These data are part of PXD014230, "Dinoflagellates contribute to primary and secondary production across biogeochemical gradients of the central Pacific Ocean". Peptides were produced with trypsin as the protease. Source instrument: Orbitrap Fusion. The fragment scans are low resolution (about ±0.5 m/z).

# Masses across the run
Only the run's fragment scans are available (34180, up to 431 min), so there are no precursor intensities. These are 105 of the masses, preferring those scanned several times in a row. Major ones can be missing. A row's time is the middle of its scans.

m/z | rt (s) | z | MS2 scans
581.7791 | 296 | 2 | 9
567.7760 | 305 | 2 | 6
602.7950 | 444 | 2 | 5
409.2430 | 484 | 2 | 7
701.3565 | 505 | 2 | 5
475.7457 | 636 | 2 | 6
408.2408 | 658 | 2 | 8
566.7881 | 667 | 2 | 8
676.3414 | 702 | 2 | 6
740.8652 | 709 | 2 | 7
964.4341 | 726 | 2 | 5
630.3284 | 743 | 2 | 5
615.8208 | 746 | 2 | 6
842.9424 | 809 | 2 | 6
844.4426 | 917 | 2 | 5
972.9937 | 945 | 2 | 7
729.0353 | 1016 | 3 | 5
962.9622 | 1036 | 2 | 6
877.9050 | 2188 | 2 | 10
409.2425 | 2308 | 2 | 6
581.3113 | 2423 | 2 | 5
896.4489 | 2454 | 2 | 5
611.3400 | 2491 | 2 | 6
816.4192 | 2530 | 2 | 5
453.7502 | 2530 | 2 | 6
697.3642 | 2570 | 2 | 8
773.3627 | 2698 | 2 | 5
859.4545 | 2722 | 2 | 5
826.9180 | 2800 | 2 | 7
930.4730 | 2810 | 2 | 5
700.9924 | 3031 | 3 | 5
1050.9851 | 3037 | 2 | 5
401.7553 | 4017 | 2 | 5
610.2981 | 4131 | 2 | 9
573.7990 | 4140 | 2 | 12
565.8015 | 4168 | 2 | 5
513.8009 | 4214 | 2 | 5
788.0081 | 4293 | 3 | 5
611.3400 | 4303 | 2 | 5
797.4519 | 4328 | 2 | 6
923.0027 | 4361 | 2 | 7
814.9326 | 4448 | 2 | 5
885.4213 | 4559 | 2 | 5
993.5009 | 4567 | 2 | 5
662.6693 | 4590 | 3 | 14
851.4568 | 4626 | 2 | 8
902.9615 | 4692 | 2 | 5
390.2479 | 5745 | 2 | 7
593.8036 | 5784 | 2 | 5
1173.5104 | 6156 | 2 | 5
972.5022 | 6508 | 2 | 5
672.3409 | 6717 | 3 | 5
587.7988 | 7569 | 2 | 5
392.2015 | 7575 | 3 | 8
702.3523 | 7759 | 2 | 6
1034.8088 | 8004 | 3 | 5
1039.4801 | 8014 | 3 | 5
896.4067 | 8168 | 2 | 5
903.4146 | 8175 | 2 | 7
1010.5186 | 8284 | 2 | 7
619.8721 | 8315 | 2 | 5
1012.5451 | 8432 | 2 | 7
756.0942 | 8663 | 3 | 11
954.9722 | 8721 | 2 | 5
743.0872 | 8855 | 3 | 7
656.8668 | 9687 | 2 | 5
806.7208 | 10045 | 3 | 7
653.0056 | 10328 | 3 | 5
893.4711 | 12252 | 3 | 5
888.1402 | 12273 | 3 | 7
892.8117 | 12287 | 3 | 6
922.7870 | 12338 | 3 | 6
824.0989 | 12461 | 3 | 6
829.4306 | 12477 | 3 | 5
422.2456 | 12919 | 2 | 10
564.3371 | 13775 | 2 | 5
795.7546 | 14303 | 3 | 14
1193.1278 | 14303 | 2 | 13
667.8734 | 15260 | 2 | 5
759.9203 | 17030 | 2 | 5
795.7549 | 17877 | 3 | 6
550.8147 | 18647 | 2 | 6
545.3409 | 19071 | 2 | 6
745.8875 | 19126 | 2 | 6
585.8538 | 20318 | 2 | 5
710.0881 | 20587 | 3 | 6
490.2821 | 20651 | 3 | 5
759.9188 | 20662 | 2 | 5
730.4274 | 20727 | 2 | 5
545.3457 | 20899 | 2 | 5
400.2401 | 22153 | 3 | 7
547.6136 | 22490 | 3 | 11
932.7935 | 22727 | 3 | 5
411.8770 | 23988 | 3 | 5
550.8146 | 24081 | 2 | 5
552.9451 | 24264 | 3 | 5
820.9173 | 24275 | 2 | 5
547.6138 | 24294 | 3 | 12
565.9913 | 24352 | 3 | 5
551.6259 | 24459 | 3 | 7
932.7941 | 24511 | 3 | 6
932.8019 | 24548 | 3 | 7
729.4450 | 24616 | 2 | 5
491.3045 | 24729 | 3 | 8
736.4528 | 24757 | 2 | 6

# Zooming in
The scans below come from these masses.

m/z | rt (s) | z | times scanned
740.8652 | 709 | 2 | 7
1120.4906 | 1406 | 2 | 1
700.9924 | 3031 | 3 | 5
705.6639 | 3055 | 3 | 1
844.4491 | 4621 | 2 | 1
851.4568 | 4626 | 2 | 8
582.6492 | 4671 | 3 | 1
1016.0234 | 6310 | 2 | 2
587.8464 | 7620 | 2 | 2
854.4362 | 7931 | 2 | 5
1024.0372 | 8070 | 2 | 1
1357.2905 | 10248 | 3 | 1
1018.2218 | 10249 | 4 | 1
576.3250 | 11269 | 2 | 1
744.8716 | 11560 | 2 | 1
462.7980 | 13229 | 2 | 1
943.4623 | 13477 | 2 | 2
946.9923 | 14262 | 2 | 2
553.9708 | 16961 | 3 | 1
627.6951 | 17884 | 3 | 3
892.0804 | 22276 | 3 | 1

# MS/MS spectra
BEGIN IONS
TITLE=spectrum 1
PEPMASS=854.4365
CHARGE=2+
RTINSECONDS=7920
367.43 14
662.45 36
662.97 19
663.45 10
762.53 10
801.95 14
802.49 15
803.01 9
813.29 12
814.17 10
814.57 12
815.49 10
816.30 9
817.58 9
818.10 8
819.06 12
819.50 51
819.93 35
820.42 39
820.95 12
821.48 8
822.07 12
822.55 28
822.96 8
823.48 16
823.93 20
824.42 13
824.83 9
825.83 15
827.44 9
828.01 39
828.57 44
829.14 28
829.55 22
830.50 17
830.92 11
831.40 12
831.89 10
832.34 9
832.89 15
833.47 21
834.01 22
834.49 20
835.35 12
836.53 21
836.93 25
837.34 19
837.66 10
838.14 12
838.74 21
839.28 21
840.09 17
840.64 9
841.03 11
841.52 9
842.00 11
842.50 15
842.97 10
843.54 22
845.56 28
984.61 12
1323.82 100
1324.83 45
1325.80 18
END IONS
Peak assignments: nothing assigned
Proposed peptides: unknown

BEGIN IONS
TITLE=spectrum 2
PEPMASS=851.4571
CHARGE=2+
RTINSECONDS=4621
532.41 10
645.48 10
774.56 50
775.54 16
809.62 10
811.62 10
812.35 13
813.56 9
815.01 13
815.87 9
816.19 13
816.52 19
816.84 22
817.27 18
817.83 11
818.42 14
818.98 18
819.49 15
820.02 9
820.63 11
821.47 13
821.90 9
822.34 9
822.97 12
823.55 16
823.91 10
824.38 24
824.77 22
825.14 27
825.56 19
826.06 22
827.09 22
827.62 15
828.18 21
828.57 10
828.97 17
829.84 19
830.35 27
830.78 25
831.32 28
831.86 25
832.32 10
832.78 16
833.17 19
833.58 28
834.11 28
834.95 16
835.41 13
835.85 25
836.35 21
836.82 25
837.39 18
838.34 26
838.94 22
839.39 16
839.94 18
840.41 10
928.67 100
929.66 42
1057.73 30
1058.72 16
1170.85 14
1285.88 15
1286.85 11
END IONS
Peak assignments: [(532.41, "b5"), (645.48, "b6"), (774.56, "b7"), (775.54, "b7 13C"), (816.19, "y14(2+)"), (928.67, "y8"), (929.66, "y8 13C"), (1057.73, "y9"), (1058.72, "y9 13C"), (1170.85, "y10"), (1285.88, "y11"), (1286.85, "y11 13C")]
Proposed peptides:
* AVFVDLEPTVIDEVR - 0.55
* AVFVDLEPTVVDEIR - 0.20
More than one sequence is compatible with the scan.

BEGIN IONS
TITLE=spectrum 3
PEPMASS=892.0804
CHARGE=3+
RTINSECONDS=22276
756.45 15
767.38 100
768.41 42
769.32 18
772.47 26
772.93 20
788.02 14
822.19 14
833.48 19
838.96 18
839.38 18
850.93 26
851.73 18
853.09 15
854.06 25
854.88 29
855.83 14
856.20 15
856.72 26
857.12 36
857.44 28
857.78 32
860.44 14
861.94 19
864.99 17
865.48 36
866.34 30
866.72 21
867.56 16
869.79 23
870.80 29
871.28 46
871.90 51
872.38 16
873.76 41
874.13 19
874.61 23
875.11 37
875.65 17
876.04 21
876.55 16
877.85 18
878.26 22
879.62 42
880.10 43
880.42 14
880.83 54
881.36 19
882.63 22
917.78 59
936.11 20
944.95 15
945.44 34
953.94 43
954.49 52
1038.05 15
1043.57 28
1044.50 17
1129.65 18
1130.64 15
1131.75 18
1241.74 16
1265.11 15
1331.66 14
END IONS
Peak assignments: nothing assigned
Proposed peptides: unassigned

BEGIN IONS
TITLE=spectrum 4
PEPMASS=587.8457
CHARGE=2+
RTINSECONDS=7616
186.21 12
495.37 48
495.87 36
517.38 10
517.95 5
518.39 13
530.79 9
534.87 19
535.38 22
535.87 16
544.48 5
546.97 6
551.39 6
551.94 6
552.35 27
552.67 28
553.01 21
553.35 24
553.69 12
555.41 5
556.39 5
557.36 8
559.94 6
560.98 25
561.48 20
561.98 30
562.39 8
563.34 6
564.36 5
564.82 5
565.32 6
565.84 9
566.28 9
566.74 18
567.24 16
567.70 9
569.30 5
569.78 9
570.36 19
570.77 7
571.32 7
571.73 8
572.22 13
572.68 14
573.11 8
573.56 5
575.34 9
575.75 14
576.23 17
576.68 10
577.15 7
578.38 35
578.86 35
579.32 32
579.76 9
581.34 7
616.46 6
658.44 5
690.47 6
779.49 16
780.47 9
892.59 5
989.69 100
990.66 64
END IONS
Peak assignments: [(186.21, "b2"), (495.37, "y9(2+)"), (517.38, "y5"), (578.86, "precursor-18(2+)"), (616.46, "y6"), (658.44, "b6"), (779.49, "y7"), (780.47, "y7 13C"), (892.59, "y8"), (989.69, "y9"), (990.66, "y9 13C")]
Proposed peptides:
* GKPLYVGLAEK - 0.99

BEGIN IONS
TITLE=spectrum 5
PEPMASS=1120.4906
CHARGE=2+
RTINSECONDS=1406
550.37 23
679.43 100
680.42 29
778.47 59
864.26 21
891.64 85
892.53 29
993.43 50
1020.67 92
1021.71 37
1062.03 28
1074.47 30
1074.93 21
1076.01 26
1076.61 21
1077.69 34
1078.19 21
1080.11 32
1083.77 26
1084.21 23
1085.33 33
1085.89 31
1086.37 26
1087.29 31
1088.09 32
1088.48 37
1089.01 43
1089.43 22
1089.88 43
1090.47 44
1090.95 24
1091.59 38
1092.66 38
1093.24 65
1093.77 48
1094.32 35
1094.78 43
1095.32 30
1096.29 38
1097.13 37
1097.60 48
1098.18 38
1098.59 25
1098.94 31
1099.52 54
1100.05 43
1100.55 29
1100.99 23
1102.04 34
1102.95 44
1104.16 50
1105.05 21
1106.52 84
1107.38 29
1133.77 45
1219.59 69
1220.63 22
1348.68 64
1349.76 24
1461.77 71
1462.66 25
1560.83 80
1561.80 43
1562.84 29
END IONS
Peak assignments: [(550.37, "y4"), (679.43, "y5"), (680.42, "y5 13C"), (778.47, "y6"), (891.64, "y7"), (892.53, "y7 13C"), (1020.67, "y8"), (1021.71, "y8 13C"), (1133.77, "y9"), (1220.63, "b10")]
Proposed peptides:
* C(cam)DMVDDEEIIELVEM(ox)EVR - 0.70
* C(cam)DMVDDEELLELVEM(ox)EVR - 0.15
The sequence fits with Ile and with Leu.

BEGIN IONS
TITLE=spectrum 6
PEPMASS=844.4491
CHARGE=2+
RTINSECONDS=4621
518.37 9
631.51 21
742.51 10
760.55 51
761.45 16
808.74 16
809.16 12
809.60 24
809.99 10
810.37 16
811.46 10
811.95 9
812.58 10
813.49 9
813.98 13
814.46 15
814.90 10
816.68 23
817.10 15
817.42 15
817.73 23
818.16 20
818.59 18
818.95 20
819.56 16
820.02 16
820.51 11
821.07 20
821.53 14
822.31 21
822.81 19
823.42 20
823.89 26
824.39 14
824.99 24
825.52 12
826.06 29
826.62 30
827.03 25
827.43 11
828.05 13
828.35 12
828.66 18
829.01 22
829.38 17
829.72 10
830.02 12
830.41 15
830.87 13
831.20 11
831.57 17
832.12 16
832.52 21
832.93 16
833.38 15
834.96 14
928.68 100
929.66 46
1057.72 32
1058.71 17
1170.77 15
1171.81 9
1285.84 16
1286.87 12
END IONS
Peak assignments: [(518.37, "y4 or b5"), (631.51, "y5 or b6"), (742.51, "b7-18"), (760.55, "b7"), (761.45, "b7 13C"), (831.57, "y7"), (928.68, "y8"), (929.66, "y8 13C"), (1057.72, "y9"), (1058.71, "y9 13C"), (1170.77, "y10 or b11"), (1285.84, "y11 or b12")]
Proposed peptides:
* GVFVDLEPTVIDEVR - 0.99

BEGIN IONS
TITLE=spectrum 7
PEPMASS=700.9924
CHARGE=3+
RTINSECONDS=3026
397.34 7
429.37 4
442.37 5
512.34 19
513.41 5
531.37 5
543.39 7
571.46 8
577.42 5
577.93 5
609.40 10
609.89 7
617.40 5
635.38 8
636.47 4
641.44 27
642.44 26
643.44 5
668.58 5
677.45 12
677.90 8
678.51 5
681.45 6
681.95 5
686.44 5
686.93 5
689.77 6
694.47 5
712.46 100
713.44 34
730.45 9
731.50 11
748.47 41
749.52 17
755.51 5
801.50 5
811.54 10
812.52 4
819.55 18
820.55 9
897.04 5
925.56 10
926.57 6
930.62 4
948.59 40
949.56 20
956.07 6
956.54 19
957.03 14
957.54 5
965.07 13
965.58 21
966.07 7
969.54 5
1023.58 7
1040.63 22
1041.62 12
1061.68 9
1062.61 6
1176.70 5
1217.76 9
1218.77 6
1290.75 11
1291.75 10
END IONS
Peak assignments: [(397.34, "y3"), (512.34, "y4"), (513.41, "y4 13C"), (531.37, "b10(2+)"), (577.42, "y10(2+)"), (617.40, "b6-18"), (635.38, "b6"), (636.47, "b6 13C"), (641.44, "y5"), (677.45, "y12(2+)"), (686.44, "b13-18(2+)"), (694.47, "y6-18"), (712.46, "y6"), (713.44, "y6 13C"), (730.45, "b7-18"), (748.47, "b7"), (749.52, "b7 13C"), (801.50, "b8-18"), (811.54, "y7"), (812.52, "y7 13C"), (819.55, "b8"), (820.55, "b8 13C"), (925.56, "y8"), (926.57, "y8 13C"), (930.62, "b9-18"), (948.59, "b9"), (949.56, "b9 13C"), (956.07, "y17-18(2+)"), (965.07, "y17(2+)"), (1023.58, "y9-17"), (1040.63, "y9"), (1041.62, "y9 13C"), (1061.68, "b10"), (1062.61, "b10 13C"), (1176.70, "b11"), (1290.75, "b12"), (1291.75, "b12 13C")]
Proposed peptides:
* TAFEDAIAELDNVAEDSYK - 0.99

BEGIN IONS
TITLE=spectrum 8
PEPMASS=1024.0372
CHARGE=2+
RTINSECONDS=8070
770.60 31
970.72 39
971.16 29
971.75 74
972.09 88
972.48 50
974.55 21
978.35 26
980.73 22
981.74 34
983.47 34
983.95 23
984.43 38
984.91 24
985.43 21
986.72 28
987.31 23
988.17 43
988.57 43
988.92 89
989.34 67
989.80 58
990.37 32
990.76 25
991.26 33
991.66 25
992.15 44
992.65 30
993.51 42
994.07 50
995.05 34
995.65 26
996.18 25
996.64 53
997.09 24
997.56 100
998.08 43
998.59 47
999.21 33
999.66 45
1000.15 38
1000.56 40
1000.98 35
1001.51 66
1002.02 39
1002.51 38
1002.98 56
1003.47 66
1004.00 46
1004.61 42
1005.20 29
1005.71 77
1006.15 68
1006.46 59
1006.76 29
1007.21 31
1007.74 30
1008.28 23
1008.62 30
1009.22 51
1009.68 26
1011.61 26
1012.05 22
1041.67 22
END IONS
Peak assignments: [(770.60, "y7"), (970.72, "y9"), (1006.46, "b11"), (1041.67, "y10")]
Proposed peptides:
* TSDVAGDGTTTATVLAQAIVR - 0.60

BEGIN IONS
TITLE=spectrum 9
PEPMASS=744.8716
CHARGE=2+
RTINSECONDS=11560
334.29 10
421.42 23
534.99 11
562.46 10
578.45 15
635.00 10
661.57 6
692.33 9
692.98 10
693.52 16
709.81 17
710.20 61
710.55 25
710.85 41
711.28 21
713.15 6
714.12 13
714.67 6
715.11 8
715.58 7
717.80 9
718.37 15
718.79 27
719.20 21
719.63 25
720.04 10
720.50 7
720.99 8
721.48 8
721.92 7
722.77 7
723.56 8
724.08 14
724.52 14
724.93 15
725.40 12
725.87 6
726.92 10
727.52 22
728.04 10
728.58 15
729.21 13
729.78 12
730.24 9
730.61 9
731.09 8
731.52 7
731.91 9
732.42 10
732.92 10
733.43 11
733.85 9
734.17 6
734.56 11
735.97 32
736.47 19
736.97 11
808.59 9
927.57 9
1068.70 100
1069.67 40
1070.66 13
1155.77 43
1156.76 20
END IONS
Peak assignments: nothing assigned
Proposed peptides: not identified

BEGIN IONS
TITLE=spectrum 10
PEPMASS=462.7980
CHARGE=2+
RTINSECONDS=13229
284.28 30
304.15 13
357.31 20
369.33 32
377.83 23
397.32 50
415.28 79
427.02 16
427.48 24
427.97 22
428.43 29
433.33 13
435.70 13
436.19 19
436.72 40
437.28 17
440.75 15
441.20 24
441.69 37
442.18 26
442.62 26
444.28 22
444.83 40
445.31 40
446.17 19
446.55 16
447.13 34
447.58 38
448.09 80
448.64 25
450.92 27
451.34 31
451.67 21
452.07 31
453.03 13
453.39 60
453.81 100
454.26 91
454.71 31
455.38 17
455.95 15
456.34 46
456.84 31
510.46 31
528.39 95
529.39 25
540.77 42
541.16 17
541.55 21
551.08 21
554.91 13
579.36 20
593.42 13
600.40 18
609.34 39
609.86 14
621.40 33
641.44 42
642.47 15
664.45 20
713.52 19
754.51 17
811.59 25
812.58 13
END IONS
Peak assignments: [(284.28, "b3"), (377.83, "y8(2+)"), (397.32, "b4"), (415.28, "y5"), (453.81, "precursor-18(2+)"), (510.46, "b5"), (528.39, "y6"), (529.39, "y6 13C"), (641.44, "y7"), (642.47, "y7 13C"), (664.45, "b7"), (754.51, "y8"), (811.59, "y9"), (812.58, "y9 13C")]
Proposed peptides:
* IGLLIGPGGK - 0.98

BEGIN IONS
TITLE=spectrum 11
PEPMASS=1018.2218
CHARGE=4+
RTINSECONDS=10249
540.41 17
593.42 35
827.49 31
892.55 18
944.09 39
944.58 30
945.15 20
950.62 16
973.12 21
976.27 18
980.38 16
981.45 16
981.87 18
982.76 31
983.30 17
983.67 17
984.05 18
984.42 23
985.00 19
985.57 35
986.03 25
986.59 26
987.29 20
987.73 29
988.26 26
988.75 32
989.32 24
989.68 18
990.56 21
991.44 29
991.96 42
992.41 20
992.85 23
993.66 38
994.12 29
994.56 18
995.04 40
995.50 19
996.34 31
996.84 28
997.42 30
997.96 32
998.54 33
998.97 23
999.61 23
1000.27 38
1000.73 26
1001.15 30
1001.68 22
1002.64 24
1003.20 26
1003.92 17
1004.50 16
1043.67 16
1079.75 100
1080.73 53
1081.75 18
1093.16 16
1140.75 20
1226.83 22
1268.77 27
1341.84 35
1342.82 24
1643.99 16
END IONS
Peak assignments: [(540.41, "y9(2+)"), (593.42, "y5"), (827.49, "b8"), (892.55, "y16(2+)"), (944.09, "b17(2+)"), (982.76, "y8"), (985.57, "y18(2+)"), (993.66, "b18(2+)"), (1079.75, "y9"), (1080.73, "y9 13C"), (1140.75, "b11"), (1226.83, "y10"), (1268.77, "b12"), (1341.84, "y11"), (1342.82, "y11 13C"), (1643.99, "b15")]
Proposed peptides:
* SLGQNPTEAELQDM(ox)INEVDADGNGTIDFPEFLSLM(ox)AR - 0.90

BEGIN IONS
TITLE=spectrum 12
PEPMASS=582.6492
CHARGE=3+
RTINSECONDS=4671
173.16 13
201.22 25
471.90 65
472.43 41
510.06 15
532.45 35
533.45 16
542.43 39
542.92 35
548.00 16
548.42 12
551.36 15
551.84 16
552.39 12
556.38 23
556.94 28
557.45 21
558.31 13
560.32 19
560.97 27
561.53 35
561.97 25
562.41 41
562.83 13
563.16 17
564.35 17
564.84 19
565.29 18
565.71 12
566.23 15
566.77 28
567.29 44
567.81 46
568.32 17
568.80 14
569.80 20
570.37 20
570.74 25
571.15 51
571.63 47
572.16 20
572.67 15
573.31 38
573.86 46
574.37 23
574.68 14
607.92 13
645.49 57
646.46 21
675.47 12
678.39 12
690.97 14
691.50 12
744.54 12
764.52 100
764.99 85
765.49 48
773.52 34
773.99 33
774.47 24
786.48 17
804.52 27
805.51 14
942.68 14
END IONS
Peak assignments: [(471.90, "y8(2+)"), (532.45, "y4"), (533.45, "y4 13C"), (542.43, "b10-18(2+)"), (551.36, "b10(2+)"), (562.41, "b5"), (607.92, "b11(2+)"), (645.49, "y5"), (646.46, "y5 13C"), (675.47, "b6"), (744.54, "y6"), (786.48, "b14(2+) or b7-18"), (804.52, "b7"), (805.51, "b7 13C"), (942.68, "y8")]
Proposed peptides:
* SVFLDLEPTVIDEIR - 0.90

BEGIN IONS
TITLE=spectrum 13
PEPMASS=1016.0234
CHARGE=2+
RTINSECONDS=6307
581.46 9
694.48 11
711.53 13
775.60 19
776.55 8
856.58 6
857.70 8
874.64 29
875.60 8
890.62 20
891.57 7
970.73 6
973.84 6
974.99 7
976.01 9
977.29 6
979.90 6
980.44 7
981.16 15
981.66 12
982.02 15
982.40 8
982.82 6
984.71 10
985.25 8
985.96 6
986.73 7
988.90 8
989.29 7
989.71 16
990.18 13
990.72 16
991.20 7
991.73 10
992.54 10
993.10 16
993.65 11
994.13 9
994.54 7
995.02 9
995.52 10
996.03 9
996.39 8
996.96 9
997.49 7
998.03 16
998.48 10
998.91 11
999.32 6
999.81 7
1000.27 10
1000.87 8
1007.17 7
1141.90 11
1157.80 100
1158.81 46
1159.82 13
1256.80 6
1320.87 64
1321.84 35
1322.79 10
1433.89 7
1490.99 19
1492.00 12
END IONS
Peak assignments: [(581.46, "b6-17"), (694.48, "b7-17"), (711.53, "b7"), (775.60, "y7"), (776.55, "y7 13C"), (856.58, "b8-18"), (857.70, "b8-17"), (874.64, "b8"), (875.60, "b8 13C"), (890.62, "y8"), (891.57, "y8 13C"), (989.71, "y9"), (1007.17, "precursor-18(2+)"), (1141.90, "b11"), (1157.80, "y11"), (1158.81, "y11 13C"), (1256.80, "b12"), (1320.87, "y12"), (1321.84, "y12 13C"), (1433.89, "y13"), (1490.99, "y14"), (1492.00, "y14 13C")]
Proposed peptides:
* QVAELGIYPAVDPLDSTSR - 0.90

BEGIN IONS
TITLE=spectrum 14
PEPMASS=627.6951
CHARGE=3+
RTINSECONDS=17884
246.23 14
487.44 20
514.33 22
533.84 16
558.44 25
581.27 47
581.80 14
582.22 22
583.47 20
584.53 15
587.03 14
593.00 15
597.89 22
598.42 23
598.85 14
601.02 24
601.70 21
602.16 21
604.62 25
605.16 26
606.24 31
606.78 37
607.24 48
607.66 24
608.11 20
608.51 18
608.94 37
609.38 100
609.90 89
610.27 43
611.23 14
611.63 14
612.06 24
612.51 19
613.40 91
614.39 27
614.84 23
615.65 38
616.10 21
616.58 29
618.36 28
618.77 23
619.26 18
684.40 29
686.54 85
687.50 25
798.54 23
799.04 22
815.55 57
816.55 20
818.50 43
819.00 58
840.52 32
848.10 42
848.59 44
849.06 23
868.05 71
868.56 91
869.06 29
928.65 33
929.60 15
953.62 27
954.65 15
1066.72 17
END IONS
Peak assignments: nothing assigned
Proposed peptides: no reliable match

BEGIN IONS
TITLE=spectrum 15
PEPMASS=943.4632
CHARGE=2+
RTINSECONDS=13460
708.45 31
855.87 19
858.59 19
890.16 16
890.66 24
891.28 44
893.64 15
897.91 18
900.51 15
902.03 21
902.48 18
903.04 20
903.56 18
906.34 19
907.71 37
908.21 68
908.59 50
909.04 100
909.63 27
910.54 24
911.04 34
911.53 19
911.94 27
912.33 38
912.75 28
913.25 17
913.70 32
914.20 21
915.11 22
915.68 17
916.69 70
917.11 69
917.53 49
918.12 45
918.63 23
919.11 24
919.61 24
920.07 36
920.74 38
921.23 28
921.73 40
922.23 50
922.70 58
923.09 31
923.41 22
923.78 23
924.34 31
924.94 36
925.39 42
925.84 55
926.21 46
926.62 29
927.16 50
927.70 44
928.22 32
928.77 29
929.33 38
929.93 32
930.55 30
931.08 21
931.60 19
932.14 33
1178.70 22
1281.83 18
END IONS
Peak assignments: nothing assigned
Proposed peptides: no reliable match

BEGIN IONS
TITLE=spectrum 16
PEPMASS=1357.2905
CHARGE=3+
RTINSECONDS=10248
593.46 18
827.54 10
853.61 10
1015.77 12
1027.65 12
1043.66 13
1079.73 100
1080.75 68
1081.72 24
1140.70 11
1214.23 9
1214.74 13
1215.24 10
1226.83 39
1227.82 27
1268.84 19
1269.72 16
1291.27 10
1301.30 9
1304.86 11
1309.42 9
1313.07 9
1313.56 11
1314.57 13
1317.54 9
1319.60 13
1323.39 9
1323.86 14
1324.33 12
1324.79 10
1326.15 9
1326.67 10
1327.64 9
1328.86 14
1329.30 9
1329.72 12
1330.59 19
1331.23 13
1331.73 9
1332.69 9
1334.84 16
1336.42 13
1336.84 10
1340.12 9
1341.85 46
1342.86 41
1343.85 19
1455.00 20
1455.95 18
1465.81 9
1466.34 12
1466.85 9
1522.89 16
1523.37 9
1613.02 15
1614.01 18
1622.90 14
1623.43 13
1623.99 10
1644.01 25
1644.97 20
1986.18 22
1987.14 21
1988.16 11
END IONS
The same neutral mass as scan 11, at another charge and at about the same time. Shared peaks include that scan's b8, b11, b12, b15, y5, y9, y10 and y11.
Peak assignments: [(593.46, "y5"), (827.54, "b8"), (853.61, "y7"), (1027.65, "b10"), (1079.73, "y9"), (1080.75, "y9 13C"), (1140.70, "b11"), (1214.23, "y22(2+)"), (1226.83, "y10"), (1227.82, "y10 13C"), (1268.84, "b12"), (1269.72, "b12 13C"), (1323.86, "y11-18"), (1341.85, "y11"), (1342.86, "y11 13C"), (1455.00, "y12"), (1455.95, "y12 13C"), (1465.81, "y26(2+)"), (1613.02, "y14"), (1644.01, "b15"), (1644.97, "b15 13C"), (1986.18, "b18"), (1987.14, "b18 13C")]
Proposed peptides:
* SLGQNPTEAELQDM(ox)INEVDADGNGTIDFPEFLSLM(ox)AR - 0.90

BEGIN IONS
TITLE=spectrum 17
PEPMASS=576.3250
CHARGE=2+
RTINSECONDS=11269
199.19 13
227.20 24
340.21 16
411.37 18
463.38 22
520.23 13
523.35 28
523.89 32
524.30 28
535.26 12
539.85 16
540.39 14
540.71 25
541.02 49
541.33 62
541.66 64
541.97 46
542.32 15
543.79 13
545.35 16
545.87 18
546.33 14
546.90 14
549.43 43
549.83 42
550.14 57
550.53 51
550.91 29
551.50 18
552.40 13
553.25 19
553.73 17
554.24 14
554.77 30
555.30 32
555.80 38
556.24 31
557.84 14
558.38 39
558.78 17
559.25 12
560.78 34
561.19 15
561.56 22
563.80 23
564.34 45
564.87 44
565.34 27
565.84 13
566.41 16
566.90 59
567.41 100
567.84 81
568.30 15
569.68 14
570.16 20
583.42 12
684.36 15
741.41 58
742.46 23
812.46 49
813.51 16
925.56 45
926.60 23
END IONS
Peak assignments: [(199.19, "a2"), (227.20, "b2"), (340.21, "b3"), (411.37, "b4"), (463.38, "y9(2+)"), (567.41, "precursor-18(2+)"), (583.42, "y5"), (684.36, "y6"), (741.41, "y7"), (742.46, "y7 13C"), (812.46, "y8"), (813.51, "y8 13C"), (925.56, "y9"), (926.60, "y9 13C")]
Proposed peptides:
* ILIAGTSAYSR - 0.99

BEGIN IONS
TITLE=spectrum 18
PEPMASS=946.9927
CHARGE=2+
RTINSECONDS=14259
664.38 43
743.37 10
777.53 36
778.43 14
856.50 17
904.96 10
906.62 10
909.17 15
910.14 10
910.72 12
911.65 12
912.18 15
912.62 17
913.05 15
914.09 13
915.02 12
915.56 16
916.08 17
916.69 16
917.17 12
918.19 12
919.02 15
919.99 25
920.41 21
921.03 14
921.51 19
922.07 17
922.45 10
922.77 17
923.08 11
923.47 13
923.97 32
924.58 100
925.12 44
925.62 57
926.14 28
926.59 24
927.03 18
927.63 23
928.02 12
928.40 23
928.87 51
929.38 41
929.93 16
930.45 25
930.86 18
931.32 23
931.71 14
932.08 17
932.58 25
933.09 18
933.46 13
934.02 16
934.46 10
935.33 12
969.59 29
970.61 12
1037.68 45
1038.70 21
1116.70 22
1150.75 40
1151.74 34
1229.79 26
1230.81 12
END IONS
Peak assignments: [(664.38, "y5"), (743.37, "b7"), (777.53, "y6"), (778.43, "y6 13C"), (856.50, "b8"), (906.62, "y7-18"), (924.58, "y7"), (969.59, "b9"), (970.61, "b9 13C"), (1037.68, "y8"), (1038.70, "y8 13C"), (1116.70, "b10"), (1150.75, "y9"), (1151.74, "y9 13C"), (1229.79, "b11"), (1230.81, "b11 13C")]
Proposed peptides:
* DVEGQ(deam)NVLLFIDNIFR - 0.45
* DVEGQN(deam)VLLFIDNIFR - 0.20
Localization is not certain.

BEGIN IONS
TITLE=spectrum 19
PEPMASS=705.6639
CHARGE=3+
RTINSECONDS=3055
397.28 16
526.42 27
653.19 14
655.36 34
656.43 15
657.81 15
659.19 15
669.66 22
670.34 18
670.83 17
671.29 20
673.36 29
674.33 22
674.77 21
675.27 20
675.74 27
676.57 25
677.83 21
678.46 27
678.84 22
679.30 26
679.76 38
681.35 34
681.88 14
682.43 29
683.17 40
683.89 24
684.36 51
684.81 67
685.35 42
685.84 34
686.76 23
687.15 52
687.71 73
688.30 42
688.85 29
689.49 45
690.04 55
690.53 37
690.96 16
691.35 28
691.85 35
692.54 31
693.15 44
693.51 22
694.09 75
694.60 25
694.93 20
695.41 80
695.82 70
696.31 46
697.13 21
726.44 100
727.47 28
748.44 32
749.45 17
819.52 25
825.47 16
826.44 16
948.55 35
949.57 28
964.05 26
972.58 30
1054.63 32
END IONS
Peak assignments: nothing assigned
Proposed peptides: not identified

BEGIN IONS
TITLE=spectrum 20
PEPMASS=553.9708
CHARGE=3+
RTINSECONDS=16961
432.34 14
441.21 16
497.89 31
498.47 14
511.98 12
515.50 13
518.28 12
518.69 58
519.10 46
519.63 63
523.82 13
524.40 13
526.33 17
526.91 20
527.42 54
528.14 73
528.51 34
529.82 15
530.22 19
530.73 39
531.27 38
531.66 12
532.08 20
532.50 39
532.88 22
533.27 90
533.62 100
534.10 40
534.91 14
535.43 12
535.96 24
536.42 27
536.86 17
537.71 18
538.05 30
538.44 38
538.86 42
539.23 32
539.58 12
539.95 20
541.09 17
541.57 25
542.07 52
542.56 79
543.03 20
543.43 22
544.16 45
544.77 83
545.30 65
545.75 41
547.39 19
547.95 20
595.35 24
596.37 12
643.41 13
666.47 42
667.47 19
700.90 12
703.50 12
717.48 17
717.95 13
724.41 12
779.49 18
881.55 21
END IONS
Peak assignments: nothing assigned
Proposed peptides: no confident match

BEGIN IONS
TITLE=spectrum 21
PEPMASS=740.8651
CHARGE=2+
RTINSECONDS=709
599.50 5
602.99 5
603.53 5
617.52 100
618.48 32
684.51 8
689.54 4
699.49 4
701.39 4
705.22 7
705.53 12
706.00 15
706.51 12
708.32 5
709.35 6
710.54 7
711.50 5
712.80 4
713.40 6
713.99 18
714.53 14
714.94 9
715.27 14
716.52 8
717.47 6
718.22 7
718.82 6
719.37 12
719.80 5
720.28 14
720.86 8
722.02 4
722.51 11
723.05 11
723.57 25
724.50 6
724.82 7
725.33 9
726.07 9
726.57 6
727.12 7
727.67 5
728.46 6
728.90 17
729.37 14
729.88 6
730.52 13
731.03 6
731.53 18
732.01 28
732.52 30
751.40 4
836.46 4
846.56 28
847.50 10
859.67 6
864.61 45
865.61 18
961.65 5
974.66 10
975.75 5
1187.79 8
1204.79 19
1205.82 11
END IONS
Peak assignments: [(599.50, "y5-18"), (617.52, "y5"), (618.48, "y5 13C"), (732.01, "precursor-18(2+)"), (751.40, "b6"), (846.56, "b7-18"), (847.50, "b7-18 13C"), (859.67, "y7"), (864.61, "b7"), (865.61, "b7 13C"), (961.65, "b8"), (974.66, "y8"), (975.75, "y8 13C"), (1204.79, "y10"), (1205.82, "y10 13C")]
Proposed peptides:
* LYTEDELPPEFK - 0.80
* LYSEEELPPEFK - 0.20
More than one sequence is compatible with the scan.

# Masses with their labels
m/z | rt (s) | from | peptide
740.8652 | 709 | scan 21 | LYTEDELPPEFK (uncertain)
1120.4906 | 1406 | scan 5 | C(cam)DMVDDEEIIELVEM(ox)EVR (I or L uncertain)
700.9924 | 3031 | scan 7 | TAFEDAIAELDNVAEDSYK
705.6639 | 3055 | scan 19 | no label
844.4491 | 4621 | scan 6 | GVFVDLEPTVIDEVR
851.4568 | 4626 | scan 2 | AVFVDLEPTVIDEVR (uncertain)
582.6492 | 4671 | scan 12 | SVFLDLEPTVIDEIR
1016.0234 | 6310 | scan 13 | QVAELGIYPAVDPLDSTSR
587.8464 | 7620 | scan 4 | GKPLYVGLAEK
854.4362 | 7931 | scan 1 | no label
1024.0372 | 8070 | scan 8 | TSDVAGDGTTTATVLAQAIVR (uncertain)
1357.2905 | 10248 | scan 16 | SLGQNPTEAELQDM(ox)INEVDADGNGTIDFPEFLSLM(ox)AR
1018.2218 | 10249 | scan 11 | SLGQNPTEAELQDM(ox)INEVDADGNGTIDFPEFLSLM(ox)AR
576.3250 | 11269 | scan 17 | ILIAGTSAYSR
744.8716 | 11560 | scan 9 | no label
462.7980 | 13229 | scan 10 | IGLLIGPGGK
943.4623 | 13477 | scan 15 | no label
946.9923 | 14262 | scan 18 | DVEGQ(deam)NVLLFIDNIFR (only a guess)
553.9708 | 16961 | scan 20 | no label
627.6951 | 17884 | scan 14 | no label
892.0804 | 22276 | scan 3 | no label